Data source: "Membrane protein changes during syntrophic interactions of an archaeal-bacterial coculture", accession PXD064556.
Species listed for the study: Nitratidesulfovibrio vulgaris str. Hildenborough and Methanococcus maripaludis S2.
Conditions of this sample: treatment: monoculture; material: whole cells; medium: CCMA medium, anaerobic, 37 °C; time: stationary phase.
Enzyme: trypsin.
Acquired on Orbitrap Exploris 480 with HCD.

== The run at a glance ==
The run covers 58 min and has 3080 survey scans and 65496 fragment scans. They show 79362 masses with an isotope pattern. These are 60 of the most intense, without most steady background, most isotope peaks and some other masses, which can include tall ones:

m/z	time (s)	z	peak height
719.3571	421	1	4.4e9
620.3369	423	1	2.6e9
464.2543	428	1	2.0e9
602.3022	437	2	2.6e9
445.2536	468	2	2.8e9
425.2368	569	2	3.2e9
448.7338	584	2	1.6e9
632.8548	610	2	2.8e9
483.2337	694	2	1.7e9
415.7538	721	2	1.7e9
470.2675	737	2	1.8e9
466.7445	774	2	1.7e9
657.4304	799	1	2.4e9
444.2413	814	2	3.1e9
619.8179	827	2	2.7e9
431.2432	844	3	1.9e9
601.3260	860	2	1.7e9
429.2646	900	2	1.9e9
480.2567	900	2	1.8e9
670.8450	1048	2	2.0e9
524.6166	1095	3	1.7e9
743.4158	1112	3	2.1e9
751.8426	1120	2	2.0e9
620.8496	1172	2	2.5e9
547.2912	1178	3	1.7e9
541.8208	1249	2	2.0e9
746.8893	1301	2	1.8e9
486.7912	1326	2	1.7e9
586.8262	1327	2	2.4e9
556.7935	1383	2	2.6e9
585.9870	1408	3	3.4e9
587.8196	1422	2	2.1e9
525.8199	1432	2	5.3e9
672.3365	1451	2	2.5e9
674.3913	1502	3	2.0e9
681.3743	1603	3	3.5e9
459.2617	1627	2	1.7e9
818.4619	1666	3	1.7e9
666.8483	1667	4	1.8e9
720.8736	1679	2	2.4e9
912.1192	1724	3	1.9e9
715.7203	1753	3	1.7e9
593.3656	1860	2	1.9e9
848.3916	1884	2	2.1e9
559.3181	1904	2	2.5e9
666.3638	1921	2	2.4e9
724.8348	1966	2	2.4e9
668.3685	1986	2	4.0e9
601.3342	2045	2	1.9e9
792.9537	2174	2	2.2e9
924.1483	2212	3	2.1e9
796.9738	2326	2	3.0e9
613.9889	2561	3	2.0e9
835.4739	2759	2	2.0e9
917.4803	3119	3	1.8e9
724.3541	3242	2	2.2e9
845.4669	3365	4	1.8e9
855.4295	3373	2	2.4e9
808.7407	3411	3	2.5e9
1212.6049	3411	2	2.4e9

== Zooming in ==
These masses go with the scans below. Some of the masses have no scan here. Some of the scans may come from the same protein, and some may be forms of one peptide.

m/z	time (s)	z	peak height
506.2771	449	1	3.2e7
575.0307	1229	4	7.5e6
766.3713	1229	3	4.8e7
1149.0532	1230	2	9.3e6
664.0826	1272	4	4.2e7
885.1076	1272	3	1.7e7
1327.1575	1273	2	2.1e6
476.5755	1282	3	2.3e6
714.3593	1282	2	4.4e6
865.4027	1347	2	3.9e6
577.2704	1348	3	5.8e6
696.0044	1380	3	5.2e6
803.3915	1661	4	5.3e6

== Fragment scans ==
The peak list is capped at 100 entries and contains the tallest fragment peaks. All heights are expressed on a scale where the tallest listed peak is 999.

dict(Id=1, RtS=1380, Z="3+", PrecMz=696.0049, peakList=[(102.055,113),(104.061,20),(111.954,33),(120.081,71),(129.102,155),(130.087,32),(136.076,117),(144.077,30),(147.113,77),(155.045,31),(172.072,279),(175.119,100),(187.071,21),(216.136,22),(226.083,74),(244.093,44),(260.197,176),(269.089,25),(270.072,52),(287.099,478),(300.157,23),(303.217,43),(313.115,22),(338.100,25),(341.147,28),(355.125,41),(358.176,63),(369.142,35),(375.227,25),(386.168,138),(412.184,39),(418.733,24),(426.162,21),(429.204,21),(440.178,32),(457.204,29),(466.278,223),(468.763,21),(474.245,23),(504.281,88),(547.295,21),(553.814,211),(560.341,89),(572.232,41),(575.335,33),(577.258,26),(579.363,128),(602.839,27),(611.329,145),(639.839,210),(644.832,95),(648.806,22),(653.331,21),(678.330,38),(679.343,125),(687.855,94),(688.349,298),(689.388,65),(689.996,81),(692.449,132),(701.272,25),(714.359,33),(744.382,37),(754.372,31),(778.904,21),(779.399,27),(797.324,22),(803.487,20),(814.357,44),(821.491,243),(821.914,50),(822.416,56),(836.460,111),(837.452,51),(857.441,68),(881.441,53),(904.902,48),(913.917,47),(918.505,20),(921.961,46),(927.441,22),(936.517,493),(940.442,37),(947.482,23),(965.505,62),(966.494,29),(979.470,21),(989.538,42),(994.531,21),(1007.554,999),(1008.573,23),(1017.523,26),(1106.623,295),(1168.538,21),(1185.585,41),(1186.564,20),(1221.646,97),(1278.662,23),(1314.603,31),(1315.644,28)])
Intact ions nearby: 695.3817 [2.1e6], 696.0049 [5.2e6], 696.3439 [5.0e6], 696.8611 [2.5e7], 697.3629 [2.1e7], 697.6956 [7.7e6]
Match: ENEASKIEGYEFEGKDLK (prob. 0.99)
Peak assignments: {"y1": 147.113, "y2": 260.197, "y3": 375.227, "y5": 560.341, "y6": 689.388, "y7": 836.460, "y7(2+)": 418.733, "y8": 965.505, "y10": 1185.585, "y11": 1314.603, "y12(2+)": 714.359, "y14(2+)": 821.914, "y15(2+)": 857.441, "y16(2+)": 921.961, "b2": 244.093, "b16(2+)": 913.917, "y1-18": 129.102, "y1-17": 130.087, "y8-18": 947.482, "y8-18(2+)": 474.245, "y10-17": 1168.538, "y11-18(2+)": 648.806, "b2-18": 226.083, "b3-18": 355.125, "b4-18": 426.162, "b7-18": 754.372, "b9-18": 940.442, "b16-18(2+)": 904.902, "a1": 102.055, "precursor-18(3+)": 689.996, "int IEG": 300.157, "immonium F": 120.081, "immonium Y": 136.076, "y14(2+)+i": 822.416}
Apparently also in the isolation window: NGDVADELIYKR/2 at m/z 696.86, with b2 172.072, y1 175.119, b3 287.099, y2 303.217, b4 386.168, b5 457.204, y3 466.278, b6 572.232, y4 579.363, y5 692.449, b7 701.272, b8 814.357, y6 821.491, b9 927.441, y7 936.517, y8 1007.554, y9 1106.623, y10 1221.646

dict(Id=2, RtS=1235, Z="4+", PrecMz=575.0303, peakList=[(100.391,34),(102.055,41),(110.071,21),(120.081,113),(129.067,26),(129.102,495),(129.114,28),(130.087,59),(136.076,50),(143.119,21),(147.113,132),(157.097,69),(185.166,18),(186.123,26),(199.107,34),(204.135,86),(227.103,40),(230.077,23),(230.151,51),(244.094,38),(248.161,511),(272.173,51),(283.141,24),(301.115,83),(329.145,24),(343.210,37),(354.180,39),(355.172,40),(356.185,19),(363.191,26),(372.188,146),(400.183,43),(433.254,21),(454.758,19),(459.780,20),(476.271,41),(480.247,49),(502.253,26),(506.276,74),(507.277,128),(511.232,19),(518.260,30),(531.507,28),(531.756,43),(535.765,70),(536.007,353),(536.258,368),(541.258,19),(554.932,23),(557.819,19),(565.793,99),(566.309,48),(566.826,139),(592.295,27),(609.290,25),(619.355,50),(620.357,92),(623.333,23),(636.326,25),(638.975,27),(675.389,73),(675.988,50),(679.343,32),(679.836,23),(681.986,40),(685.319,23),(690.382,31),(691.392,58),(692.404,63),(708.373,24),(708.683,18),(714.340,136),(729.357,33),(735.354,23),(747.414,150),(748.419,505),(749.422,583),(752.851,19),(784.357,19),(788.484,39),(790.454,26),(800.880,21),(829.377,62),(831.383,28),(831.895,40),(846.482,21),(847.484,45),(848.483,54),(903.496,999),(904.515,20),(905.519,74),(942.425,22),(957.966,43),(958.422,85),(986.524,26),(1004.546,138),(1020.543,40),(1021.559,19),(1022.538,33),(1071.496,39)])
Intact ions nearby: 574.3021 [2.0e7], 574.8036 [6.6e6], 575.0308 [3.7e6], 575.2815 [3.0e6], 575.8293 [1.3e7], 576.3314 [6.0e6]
Match: GVPEGKENEASKIEGYEFEGK (prob. 0.99)
Peak assignments: {"y1": 147.113, "y2": 204.135, "y4": 480.247, "y5": 609.290, "y7": 829.377, "y8": 958.422, "y9": 1071.496, "y9(2+)": 536.258, "y12(2+)": 679.343, "y14(2+)": 800.880, "y17(2+)": 957.966, "y17(3+)": 638.975, "y18(3+)": 681.986, "y19(3+)": 714.340, "y19(4+)": 536.007, "b2": 157.097, "y1-17": 130.087, "y2-18": 186.123, "y13-17(2+)": 735.354, "a2": 129.102, "int KEN-18": 354.180, "int KEN": 372.188, "immonium E": 102.055, "immonium F": 120.081, "immonium Y": 136.076}
Apparently also in the isolation window: IYRIEIDTK/2 at m/z 575.83, with y2 248.161, y3 363.191, y4 476.271, b5 675.389, b7 903.496, b8 1004.546

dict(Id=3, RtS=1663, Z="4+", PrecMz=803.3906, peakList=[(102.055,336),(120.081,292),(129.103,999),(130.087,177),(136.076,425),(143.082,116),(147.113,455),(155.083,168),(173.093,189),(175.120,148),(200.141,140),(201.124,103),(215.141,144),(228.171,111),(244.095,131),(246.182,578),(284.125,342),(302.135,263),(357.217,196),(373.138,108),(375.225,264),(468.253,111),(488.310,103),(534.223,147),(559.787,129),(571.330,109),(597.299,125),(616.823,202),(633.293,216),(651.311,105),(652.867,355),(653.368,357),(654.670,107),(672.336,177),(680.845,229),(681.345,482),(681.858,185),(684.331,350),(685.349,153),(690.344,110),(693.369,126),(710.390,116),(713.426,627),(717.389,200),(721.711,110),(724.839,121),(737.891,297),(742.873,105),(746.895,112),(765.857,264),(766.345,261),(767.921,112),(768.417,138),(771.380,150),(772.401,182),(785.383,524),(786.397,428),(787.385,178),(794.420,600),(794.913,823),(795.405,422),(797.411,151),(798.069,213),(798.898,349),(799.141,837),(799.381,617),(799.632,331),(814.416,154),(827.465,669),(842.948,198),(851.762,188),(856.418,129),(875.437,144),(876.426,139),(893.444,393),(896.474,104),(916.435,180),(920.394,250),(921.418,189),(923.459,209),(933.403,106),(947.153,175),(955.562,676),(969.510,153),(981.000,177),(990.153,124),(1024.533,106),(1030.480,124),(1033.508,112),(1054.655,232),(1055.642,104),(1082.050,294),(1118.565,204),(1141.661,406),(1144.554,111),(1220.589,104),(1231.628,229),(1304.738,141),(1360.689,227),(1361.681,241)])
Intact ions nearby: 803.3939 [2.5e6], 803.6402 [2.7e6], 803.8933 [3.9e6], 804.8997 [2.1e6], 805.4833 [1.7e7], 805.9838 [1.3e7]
Match: ENEASKIEGYEFEGKDLKLNMTSGTYTR (prob. 0.90)
Peak assignments: {"y1": 175.120, "y5": 597.299, "y6": 684.331, "y7": 785.383, "y8": 916.435, "y9": 1030.480, "y14(2+)": 814.416, "y15(2+)": 842.948, "y17(2+)": 981.000, "b2": 244.095, "b3": 373.138, "b7": 772.401, "b19-18(2+)": 1082.050, "a1": 102.055, "precursor-18(4+)": 798.898, "precursor-17(4+)": 799.141, "immonium F": 120.081, "immonium Y": 136.076}

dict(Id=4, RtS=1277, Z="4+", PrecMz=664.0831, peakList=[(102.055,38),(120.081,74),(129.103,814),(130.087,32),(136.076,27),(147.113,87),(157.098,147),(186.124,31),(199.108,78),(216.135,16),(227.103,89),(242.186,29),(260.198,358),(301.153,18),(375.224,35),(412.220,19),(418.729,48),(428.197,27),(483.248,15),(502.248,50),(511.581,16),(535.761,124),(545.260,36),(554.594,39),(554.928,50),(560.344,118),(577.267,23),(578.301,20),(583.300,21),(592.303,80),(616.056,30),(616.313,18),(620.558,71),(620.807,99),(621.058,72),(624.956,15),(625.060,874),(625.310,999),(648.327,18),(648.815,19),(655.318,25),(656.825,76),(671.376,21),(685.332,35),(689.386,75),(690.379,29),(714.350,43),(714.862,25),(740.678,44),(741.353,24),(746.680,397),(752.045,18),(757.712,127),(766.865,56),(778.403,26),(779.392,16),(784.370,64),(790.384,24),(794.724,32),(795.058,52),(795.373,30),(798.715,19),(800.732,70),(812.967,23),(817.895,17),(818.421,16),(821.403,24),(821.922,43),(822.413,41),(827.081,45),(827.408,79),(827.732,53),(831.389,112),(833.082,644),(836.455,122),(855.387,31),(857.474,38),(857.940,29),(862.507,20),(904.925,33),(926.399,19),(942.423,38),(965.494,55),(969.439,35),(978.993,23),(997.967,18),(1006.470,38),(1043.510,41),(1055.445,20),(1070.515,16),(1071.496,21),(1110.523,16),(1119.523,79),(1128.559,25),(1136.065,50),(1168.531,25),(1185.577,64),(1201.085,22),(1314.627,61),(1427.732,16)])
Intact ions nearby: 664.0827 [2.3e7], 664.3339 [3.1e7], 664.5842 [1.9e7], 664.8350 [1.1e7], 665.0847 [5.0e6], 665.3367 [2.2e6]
Against scan 2, the neutral mass is about 356.21 Da heavier. The peaks in common include that scan's b2 and y1. Shifted by that mass: that scan's y2 to 560.344 (y5 here), y4 to 836.455 (y7 here), y5 to 965.494 (y8 here), y7 to 1185.577 (y10 here), y8 to 1314.627 (y11 here).
Match: GVPEGKENEASKIEGYEFEGKDLK (prob. 0.99)
Peak assignments: {"y1": 147.113, "y2": 260.198, "y3": 375.224, "y5": 560.344, "y6": 689.386, "y7": 836.455, "y7(2+)": 418.729, "y8": 965.494, "y8(2+)": 483.248, "y9": 1128.559, "y10": 1185.577, "y11": 1314.627, "y12": 1427.732, "y12(2+)": 714.350, "y13(2+)": 778.403, "y14(2+)": 821.922, "y17(2+)": 978.993, "y18(2+)": 1043.510, "y20(2+)": 1136.065, "y20(3+)": 757.712, "y21(3+)": 800.732, "y22(3+)": 833.082, "y22(4+)": 625.060, "b2": 157.098, "b22(3+)": 798.715, "y1-17": 130.087, "y2-18": 242.186, "y6-18": 671.376, "y10-17": 1168.531, "y11-18(2+)": 648.815, "a2": 129.103, "int GK": 186.124, "int PE-28": 199.108, "int SK": 216.135, "int PE": 227.103, "int GKD": 301.153, "int PEGK": 412.220, "immonium E": 102.055, "immonium F": 120.081, "immonium Y": 136.076, "y22(4+)+i": 625.310}

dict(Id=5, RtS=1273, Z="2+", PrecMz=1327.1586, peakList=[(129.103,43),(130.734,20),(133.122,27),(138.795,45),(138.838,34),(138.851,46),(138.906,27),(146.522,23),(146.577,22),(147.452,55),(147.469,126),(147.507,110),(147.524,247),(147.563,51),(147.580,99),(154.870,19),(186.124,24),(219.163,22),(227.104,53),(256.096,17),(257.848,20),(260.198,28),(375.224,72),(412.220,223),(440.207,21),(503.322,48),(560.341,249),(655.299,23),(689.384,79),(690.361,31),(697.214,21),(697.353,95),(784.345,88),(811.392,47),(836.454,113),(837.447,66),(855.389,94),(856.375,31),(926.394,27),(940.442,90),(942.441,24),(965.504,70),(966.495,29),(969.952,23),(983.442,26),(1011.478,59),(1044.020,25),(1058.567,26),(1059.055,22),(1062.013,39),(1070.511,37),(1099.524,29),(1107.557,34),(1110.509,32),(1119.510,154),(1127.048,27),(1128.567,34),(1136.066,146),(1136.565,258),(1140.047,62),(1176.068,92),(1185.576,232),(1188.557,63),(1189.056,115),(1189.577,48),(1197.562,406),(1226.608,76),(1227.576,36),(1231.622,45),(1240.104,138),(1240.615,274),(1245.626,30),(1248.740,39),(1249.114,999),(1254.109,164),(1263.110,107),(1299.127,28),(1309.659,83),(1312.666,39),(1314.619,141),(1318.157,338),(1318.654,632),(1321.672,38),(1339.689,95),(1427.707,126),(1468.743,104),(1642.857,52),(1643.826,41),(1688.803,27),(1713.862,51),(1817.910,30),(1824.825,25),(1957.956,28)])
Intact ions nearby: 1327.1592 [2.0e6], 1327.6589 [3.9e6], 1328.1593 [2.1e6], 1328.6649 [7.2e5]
The same neutral mass as scan 4, in a different charge state and at about the same time. The peaks in common include that scan's y6, y7, y8, y9, y10, y11, y12 and y20(2+).
Match: GVPEGKENEASKIEGYEFEGKDLK (prob. 0.99)
Peak assignments: {"y2": 260.198, "y3": 375.224, "y4": 503.322, "y5": 560.341, "y6": 689.384, "y7": 836.454, "y8": 965.504, "y9": 1128.567, "y10": 1185.576, "y11": 1314.619, "y12": 1427.707, "y14": 1642.857, "y15": 1713.862, "y19(2+)": 1107.557, "y20(2+)": 1136.066, "y22(2+)": 1249.114, "b7": 697.353, "b8": 811.392, "b9": 940.442, "b10": 1011.478, "b12": 1226.608, "b13": 1339.689, "b14": 1468.743, "b16": 1688.803, "b21(2+)": 1140.047, "b22(2+)": 1197.562, "b23(2+)": 1254.109, "y20-18(2+)": 1127.048, "y22-18(2+)": 1240.104, "y22-17(2+)": 1240.615, "b13-18": 1321.672, "b22-18(2+)": 1188.557, "b22-17(2+)": 1189.056, "a2": 129.103, "precursor-18(2+)": 1318.157, "precursor-17(2+)": 1318.654, "int GK": 186.124, "int PE": 227.104, "int PEGK": 412.220, "y20(2+)+i": 1136.565}

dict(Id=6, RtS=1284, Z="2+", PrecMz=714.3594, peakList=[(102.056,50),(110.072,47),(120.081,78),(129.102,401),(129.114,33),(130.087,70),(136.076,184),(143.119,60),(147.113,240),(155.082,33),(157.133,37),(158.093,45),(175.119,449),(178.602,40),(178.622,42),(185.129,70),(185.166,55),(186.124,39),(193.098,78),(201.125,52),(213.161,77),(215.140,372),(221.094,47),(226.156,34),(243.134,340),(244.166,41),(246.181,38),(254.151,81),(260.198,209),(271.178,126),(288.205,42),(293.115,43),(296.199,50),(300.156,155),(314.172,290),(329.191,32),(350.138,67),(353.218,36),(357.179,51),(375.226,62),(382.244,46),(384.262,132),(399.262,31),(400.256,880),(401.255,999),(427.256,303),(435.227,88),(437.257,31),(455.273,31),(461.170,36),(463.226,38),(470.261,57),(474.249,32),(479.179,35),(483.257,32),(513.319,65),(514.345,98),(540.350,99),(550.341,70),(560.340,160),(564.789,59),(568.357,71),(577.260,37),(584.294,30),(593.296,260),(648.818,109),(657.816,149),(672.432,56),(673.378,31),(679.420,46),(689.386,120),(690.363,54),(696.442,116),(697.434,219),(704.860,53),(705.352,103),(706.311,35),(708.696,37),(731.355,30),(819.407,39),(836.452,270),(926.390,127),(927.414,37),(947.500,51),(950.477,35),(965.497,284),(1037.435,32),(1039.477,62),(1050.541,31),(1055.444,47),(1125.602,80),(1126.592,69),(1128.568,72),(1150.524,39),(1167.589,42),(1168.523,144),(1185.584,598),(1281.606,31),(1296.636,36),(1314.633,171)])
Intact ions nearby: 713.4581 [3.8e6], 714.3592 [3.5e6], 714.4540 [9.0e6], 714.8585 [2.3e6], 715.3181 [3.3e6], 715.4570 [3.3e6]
Compared with scan 1, the neutral mass is about 658.29 Da lighter. Shared peaks include that scan's y1, y2, y3, y5, y6, y7, y8 and y10.
Match: IEGYEFEGKDLK (prob. 0.99)
Peak assignments: {"y1": 147.113, "y2": 260.198, "y3": 375.226, "y5": 560.340, "y6": 689.386, "y7": 836.452, "y8": 965.497, "y8(2+)": 483.257, "y9": 1128.568, "y9(2+)": 564.789, "y10": 1185.584, "y10(2+)": 593.296, "y11": 1314.633, "y11(2+)": 657.816, "b2": 243.134, "b3": 300.156, "b4": 463.226, "b10": 1168.523, "b11": 1281.606, "y1-18": 129.102, "y1-17": 130.087, "y8-18": 947.500, "y8-18(2+)": 474.249, "y10-18": 1167.589, "y10-18(2+)": 584.294, "y11-18": 1296.636, "y11-18(2+)": 648.818, "b10-18": 1150.524, "a2": 215.140, "a4": 435.227, "precursor-18(2+)": 705.352, "int EGY": 350.138, "int EGYE": 479.179, "immonium E": 102.056, "immonium F": 120.081, "immonium Y": 136.076}

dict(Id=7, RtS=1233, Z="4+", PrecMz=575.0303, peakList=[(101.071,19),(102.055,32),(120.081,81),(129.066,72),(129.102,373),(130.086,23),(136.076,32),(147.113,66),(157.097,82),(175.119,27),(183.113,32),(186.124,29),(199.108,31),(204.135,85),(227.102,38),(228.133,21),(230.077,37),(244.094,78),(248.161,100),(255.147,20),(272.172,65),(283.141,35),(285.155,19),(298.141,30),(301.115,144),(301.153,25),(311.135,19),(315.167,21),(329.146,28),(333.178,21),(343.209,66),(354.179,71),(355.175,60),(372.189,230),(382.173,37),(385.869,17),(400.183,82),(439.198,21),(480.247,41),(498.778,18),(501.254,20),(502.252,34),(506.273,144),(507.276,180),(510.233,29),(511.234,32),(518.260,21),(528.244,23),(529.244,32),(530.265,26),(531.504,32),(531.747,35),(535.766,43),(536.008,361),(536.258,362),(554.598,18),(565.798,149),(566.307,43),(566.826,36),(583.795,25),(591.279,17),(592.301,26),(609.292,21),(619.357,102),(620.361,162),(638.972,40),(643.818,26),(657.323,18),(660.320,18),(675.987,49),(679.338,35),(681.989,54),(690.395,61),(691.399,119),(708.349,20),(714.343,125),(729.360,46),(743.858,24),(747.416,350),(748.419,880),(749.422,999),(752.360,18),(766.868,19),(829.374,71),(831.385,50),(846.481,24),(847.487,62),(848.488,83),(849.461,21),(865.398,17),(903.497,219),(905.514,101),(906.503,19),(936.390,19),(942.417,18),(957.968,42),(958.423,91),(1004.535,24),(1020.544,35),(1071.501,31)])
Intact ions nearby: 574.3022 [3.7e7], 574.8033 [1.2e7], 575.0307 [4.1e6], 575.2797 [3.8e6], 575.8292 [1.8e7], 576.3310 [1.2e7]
The same precursor as scan 2 and at about the same time. The peaks in common include that scan's y9, y9(2+), y12(2+), y17(2+), y17(3+), y18(3+), y19(3+) and y19(4+).
Match: GVPEGKENEASKIEGYEFEGK (prob. 0.99)
Peak assignments: {"y1": 147.113, "y2": 204.135, "y3": 333.178, "y4": 480.247, "y5": 609.292, "y7": 829.374, "y8": 958.423, "y9": 1071.501, "y9(2+)": 536.258, "y11(2+)": 643.818, "y12(2+)": 679.338, "y13(2+)": 743.858, "y15(2+)": 865.398, "y17(2+)": 957.968, "y17(3+)": 638.972, "y18(3+)": 681.989, "y19(3+)": 714.343, "y19(4+)": 536.008, "b2": 157.097, "y1-17": 130.086, "y2-18": 186.124, "y3-18": 315.167, "y5-18": 591.279, "a2": 129.102, "int KEN-18": 354.179, "int KEN": 372.189, "immonium E": 102.055, "immonium F": 120.081, "immonium Y": 136.076}

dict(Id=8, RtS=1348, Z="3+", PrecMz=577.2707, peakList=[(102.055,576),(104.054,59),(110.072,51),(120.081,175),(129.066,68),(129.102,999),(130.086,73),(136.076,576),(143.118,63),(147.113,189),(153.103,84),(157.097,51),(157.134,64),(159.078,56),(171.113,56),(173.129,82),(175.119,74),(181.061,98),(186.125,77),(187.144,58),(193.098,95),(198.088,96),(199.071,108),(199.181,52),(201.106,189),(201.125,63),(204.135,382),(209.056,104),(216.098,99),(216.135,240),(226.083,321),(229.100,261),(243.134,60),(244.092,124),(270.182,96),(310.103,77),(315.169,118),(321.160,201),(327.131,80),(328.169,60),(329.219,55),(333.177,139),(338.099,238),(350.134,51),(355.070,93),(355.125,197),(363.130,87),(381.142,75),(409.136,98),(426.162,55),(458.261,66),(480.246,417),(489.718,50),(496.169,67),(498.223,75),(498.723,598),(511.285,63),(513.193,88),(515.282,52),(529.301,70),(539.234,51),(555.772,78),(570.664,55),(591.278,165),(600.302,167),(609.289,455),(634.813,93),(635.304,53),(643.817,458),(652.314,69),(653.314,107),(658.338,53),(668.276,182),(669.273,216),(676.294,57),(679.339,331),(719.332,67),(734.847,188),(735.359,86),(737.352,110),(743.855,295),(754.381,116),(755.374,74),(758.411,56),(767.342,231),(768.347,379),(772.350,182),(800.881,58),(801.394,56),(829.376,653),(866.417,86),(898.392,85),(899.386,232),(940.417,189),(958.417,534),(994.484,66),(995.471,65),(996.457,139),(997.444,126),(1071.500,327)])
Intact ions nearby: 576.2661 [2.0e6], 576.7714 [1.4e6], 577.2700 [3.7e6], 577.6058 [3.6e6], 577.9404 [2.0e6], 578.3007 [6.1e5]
Against scan 1, the neutral mass is about 356.20 Da lighter. The peaks in common include that scan's b2 and y1. Moved by the same mass: that scan's y5 to 204.135 (y2 here), y6 to 333.177 (y3 here), y7 to 480.246 (y4 here), y8 to 609.289 (y5 here), y10 to 829.376 (y7 here).
Match: ENEASKIEGYEFEGK (prob. 0.99)
Peak assignments: {"y1": 147.113, "y2": 204.135, "y3": 333.177, "y4": 480.246, "y5": 609.289, "y6": 772.350, "y7": 829.376, "y8": 958.417, "y9": 1071.500, "y10(2+)": 600.302, "y11(2+)": 643.817, "y12(2+)": 679.339, "y13(2+)": 743.855, "y14(2+)": 800.881, "b2": 244.092, "y1-18": 129.102, "y1-17": 130.086, "y2-18": 186.125, "y3-18": 315.169, "y5-18": 591.278, "y11-18(2+)": 634.813, "y11-17(2+)": 635.304, "y13-18(2+)": 734.847, "b2-18": 226.083, "b3-18": 355.125, "b4-18": 426.162, "b5-18": 513.193, "b7-18": 754.381, "a1": 102.055, "a2": 216.098, "int AS": 159.078, "int SK": 216.135, "int IE": 243.134, "int SKI": 329.219, "int EGY": 350.134, "int SKIE": 458.261, "immonium F": 120.081, "immonium Y": 136.076}

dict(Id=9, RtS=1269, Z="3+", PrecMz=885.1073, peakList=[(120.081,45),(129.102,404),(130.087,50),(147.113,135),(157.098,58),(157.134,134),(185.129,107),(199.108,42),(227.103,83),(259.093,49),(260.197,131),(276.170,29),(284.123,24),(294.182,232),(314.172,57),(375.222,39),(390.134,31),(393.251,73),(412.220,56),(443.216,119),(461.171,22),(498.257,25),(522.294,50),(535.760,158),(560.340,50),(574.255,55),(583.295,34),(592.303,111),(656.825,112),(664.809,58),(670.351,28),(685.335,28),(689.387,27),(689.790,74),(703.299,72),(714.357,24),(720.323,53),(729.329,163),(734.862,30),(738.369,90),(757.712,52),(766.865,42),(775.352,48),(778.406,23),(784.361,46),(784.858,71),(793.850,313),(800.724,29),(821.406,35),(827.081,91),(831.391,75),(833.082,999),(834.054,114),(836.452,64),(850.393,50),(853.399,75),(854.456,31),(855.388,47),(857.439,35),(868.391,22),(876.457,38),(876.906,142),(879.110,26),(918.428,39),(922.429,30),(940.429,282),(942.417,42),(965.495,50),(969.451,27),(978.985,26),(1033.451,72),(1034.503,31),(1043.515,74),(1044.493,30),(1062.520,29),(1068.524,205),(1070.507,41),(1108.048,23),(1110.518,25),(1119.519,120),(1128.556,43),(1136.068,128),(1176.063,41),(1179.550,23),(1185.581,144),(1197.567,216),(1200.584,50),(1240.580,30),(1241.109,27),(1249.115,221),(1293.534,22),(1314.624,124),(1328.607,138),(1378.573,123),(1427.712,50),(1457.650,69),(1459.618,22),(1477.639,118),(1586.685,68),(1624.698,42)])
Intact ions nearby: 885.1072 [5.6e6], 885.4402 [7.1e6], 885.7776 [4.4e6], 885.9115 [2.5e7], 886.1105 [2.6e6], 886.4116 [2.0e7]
Same neutral mass as scan 5, in a different charge state and at about the same time. Recurring here: scan 5's y7, y8, y9, y10, y11, y12, y20(2+) and y22(2+).
Match: GVPEGKENEASKIEGYEFEGKDLK (prob. 0.99)
Peak assignments: {"y1": 147.113, "y2": 260.197, "y3": 375.222, "y5": 560.340, "y6": 689.387, "y7": 836.452, "y8": 965.495, "y9": 1128.556, "y10": 1185.581, "y11": 1314.624, "y12": 1427.712, "y12(2+)": 714.357, "y13(2+)": 778.406, "y15(2+)": 857.439, "y17(2+)": 978.985, "y18(2+)": 1043.515, "y20(2+)": 1136.068, "y21(2+)": 1200.584, "y21(3+)": 800.724, "y22(2+)": 1249.115, "b2": 157.098, "b9": 940.429, "b13(2+)": 670.351, "b14(2+)": 734.862, "b22(2+)": 1197.567, "y1-17": 130.087, "y18-18(2+)": 1034.503, "y22-17(2+)": 1240.580, "b9-18": 922.429, "a2": 129.102, "precursor-18(3+)": 879.110, "int PEG": 284.123, "int PEGK": 412.220, "immonium F": 120.081}
Apparently also in the isolation window: AIEEMEKSDSEEVFK/2 at m/z 885.91, with b2 185.129, y2 294.182, b3 314.172, y3 393.251, b4 443.216, y4 522.294, b5 574.255, b6 703.299, y6 738.369, b7 831.391, y7 853.399, b8 918.428, b9 1033.451, y9 1068.524, y11 1328.607, b12 1378.573, y12 1457.650, b13 1477.639, y13 1586.685, b14 1624.698

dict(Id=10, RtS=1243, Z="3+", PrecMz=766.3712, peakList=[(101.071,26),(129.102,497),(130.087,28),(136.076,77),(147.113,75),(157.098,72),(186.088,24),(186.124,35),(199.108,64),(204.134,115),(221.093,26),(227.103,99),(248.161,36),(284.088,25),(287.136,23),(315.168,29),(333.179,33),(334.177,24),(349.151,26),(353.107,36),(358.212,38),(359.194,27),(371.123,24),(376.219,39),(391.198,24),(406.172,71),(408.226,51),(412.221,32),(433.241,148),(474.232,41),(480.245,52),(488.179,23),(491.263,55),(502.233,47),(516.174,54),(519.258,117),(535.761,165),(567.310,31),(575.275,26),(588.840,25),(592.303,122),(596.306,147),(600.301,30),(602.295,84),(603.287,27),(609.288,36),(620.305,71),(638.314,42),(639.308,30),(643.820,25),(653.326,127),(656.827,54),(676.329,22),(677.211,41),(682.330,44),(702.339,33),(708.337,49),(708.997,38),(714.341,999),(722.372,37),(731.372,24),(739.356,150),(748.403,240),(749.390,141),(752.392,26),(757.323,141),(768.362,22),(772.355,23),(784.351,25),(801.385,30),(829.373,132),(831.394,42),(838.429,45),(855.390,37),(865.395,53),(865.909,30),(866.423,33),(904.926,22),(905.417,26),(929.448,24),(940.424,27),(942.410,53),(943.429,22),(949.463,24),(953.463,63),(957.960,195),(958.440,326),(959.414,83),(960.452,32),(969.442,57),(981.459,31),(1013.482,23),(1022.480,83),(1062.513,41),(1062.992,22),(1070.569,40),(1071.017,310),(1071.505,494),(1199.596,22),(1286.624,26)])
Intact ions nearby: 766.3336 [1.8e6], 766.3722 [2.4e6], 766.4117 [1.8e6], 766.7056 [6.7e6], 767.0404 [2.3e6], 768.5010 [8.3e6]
Same neutral mass as scan 2, in a different charge state and at about the same time. The peaks in common include scan 2's y1, y2, y4, y5, y7, y9, y17(2+) and y19(3+).
Match: GVPEGKENEASKIEGYEFEGK (prob. 0.99)
Peak assignments: {"y1": 147.113, "y2": 204.134, "y3": 333.179, "y4": 480.245, "y5": 609.288, "y6": 772.355, "y7": 829.373, "y9": 1071.505, "y10": 1199.596, "y10(2+)": 600.301, "y11": 1286.624, "y11(2+)": 643.820, "y15(2+)": 865.395, "y16(2+)": 929.448, "y17(2+)": 957.960, "y18(2+)": 1022.480, "y19(2+)": 1071.017, "y19(3+)": 714.341, "b2": 157.098, "y1-17": 130.087, "y2-18": 186.124, "y3-18": 315.168, "y18-18(2+)": 1013.482, "a2": 129.102, "int PEGK": 412.221, "immonium Y": 136.076}

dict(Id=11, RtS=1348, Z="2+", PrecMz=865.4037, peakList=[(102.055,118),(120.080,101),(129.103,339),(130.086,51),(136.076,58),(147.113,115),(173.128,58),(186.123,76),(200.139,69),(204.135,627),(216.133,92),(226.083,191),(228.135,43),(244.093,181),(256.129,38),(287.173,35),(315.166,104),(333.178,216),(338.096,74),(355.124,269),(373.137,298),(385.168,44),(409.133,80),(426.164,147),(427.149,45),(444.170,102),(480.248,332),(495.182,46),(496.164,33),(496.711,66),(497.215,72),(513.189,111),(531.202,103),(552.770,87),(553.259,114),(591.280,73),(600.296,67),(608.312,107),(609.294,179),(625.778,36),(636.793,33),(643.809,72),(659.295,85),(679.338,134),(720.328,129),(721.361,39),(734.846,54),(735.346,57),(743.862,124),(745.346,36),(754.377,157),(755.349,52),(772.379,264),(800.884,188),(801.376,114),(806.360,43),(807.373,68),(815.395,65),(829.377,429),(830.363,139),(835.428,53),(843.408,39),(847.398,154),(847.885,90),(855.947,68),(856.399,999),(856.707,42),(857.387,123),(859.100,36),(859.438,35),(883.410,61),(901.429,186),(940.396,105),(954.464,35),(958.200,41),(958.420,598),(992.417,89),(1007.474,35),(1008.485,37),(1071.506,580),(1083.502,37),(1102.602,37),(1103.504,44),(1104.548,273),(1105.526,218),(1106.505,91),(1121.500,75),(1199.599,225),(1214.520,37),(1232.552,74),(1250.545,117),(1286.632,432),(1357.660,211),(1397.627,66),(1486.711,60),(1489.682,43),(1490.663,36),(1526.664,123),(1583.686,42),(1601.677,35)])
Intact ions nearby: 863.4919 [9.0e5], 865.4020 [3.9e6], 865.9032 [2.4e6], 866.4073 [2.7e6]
The same neutral mass as scan 8, in a different charge state and at about the same time. Shared peaks include scan 8's y7, y8, y9, y10(2+), y11(2+), y12(2+), y13(2+) and y14(2+).
Match: ENEASKIEGYEFEGK (prob. 0.99)
Peak assignments: {"y1": 147.113, "y2": 204.135, "y3": 333.178, "y4": 480.248, "y5": 609.294, "y7": 829.377, "y8": 958.420, "y9": 1071.506, "y10": 1199.599, "y10(2+)": 600.296, "y11": 1286.632, "y11(2+)": 643.809, "y12": 1357.660, "y12(2+)": 679.338, "y13": 1486.711, "y13(2+)": 743.862, "y14(2+)": 800.884, "b2": 244.093, "b3": 373.137, "b4": 444.170, "b5": 531.202, "b6": 659.295, "b7": 772.379, "b8": 901.429, "b10": 1121.500, "b11": 1250.545, "b11(2+)": 625.778, "b12": 1397.627, "b13": 1526.664, "b14": 1583.686, "y1-18": 129.103, "y1-17": 130.086, "y2-18": 186.123, "y3-18": 315.166, "y5-18": 591.280, "y8-18": 940.396, "y13-18(2+)": 734.846, "y13-17(2+)": 735.346, "b2-18": 226.083, "b3-18": 355.124, "b4-18": 426.164, "b4-17": 427.149, "b5-18": 513.189, "b7-18": 754.377, "b7-17": 755.349, "b8-18": 883.410, "b10-18": 1103.504, "b11-18": 1232.552, "a1": 102.055, "precursor-18(2+)": 856.399, "int SK": 216.133, "int ASK": 287.173, "immonium F": 120.080, "immonium Y": 136.076}

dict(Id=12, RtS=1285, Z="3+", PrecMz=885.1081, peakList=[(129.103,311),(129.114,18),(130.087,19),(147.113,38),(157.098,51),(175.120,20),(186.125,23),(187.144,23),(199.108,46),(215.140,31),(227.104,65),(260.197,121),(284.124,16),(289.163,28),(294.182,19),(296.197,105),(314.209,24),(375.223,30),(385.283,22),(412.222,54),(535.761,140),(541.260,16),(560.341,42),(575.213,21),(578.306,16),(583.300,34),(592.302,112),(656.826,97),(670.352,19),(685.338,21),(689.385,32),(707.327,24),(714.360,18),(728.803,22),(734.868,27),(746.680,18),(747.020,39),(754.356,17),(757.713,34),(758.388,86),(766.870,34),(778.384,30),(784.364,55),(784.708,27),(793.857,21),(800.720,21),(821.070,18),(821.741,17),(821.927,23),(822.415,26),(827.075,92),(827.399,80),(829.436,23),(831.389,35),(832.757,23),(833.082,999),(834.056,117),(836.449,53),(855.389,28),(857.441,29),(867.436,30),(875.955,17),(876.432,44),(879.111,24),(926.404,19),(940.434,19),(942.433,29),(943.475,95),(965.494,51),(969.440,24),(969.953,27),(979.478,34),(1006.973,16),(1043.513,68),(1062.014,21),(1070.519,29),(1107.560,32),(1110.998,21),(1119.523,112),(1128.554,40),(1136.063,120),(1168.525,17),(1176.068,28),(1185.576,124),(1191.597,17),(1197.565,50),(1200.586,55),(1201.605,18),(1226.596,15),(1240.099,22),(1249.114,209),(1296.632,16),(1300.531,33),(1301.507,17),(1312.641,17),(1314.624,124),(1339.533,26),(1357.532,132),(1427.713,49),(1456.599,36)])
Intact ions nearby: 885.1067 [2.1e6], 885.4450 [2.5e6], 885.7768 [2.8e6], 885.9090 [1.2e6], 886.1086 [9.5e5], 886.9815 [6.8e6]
Same neutral mass as scan 5, at another charge and at about the same time. Recurring here: scan 5's y8, y9, y10, y11, y12, y19(2+), y20(2+) and y22(2+).
Match: GVPEGKENEASKIEGYEFEGKDLK (prob. 0.99)
Peak assignments: {"y1": 147.113, "y2": 260.197, "y3": 375.223, "y5": 560.341, "y6": 689.385, "y7": 836.449, "y8": 965.494, "y9": 1128.554, "y10": 1185.576, "y11": 1314.624, "y12": 1427.713, "y12(2+)": 714.360, "y14(2+)": 821.927, "y15(2+)": 857.441, "y18(2+)": 1043.513, "y19(2+)": 1107.560, "y20(2+)": 1136.063, "y21(2+)": 1200.586, "y22(2+)": 1249.114, "y22(3+)": 833.082, "b2": 157.098, "b9": 940.434, "b12": 1226.596, "b13(2+)": 670.352, "b14(2+)": 734.868, "b22(2+)": 1197.565, "y1-17": 130.087, "y22-18(2+)": 1240.099, "a2": 129.103, "precursor-18(3+)": 879.111, "int PEG": 284.124, "int PEGK": 412.222, "int PEGKE": 541.260}

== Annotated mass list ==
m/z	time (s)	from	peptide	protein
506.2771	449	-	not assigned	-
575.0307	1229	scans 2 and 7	GVPEGKENEASKIEGYEFEGK	serS
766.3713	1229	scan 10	GVPEGKENEASKIEGYEFEGK	serS
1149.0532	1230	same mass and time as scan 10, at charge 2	GVPEGKENEASKIEGYEFEGK	serS
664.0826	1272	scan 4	GVPEGKENEASKIEGYEFEGKDLK	serS
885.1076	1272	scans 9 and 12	GVPEGKENEASKIEGYEFEGKDLK	serS
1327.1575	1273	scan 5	GVPEGKENEASKIEGYEFEGKDLK	serS
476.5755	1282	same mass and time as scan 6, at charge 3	IEGYEFEGKDLK	serS
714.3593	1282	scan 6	IEGYEFEGKDLK	serS
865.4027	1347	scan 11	ENEASKIEGYEFEGK	serS
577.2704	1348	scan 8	ENEASKIEGYEFEGK	serS
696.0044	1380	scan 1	ENEASKIEGYEFEGKDLK	serS
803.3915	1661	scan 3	ENEASKIEGYEFEGKDLKLNMTSGTYTR	serS

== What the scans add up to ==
- Scans 1, 2, 3, 4, 5, 6, 7, 8, 9, 10, 11 and 12: 6 peptides of Type-2 serine--tRNA ligase (serS, O30520). These scans cover residues 36-69 of its 514 residues.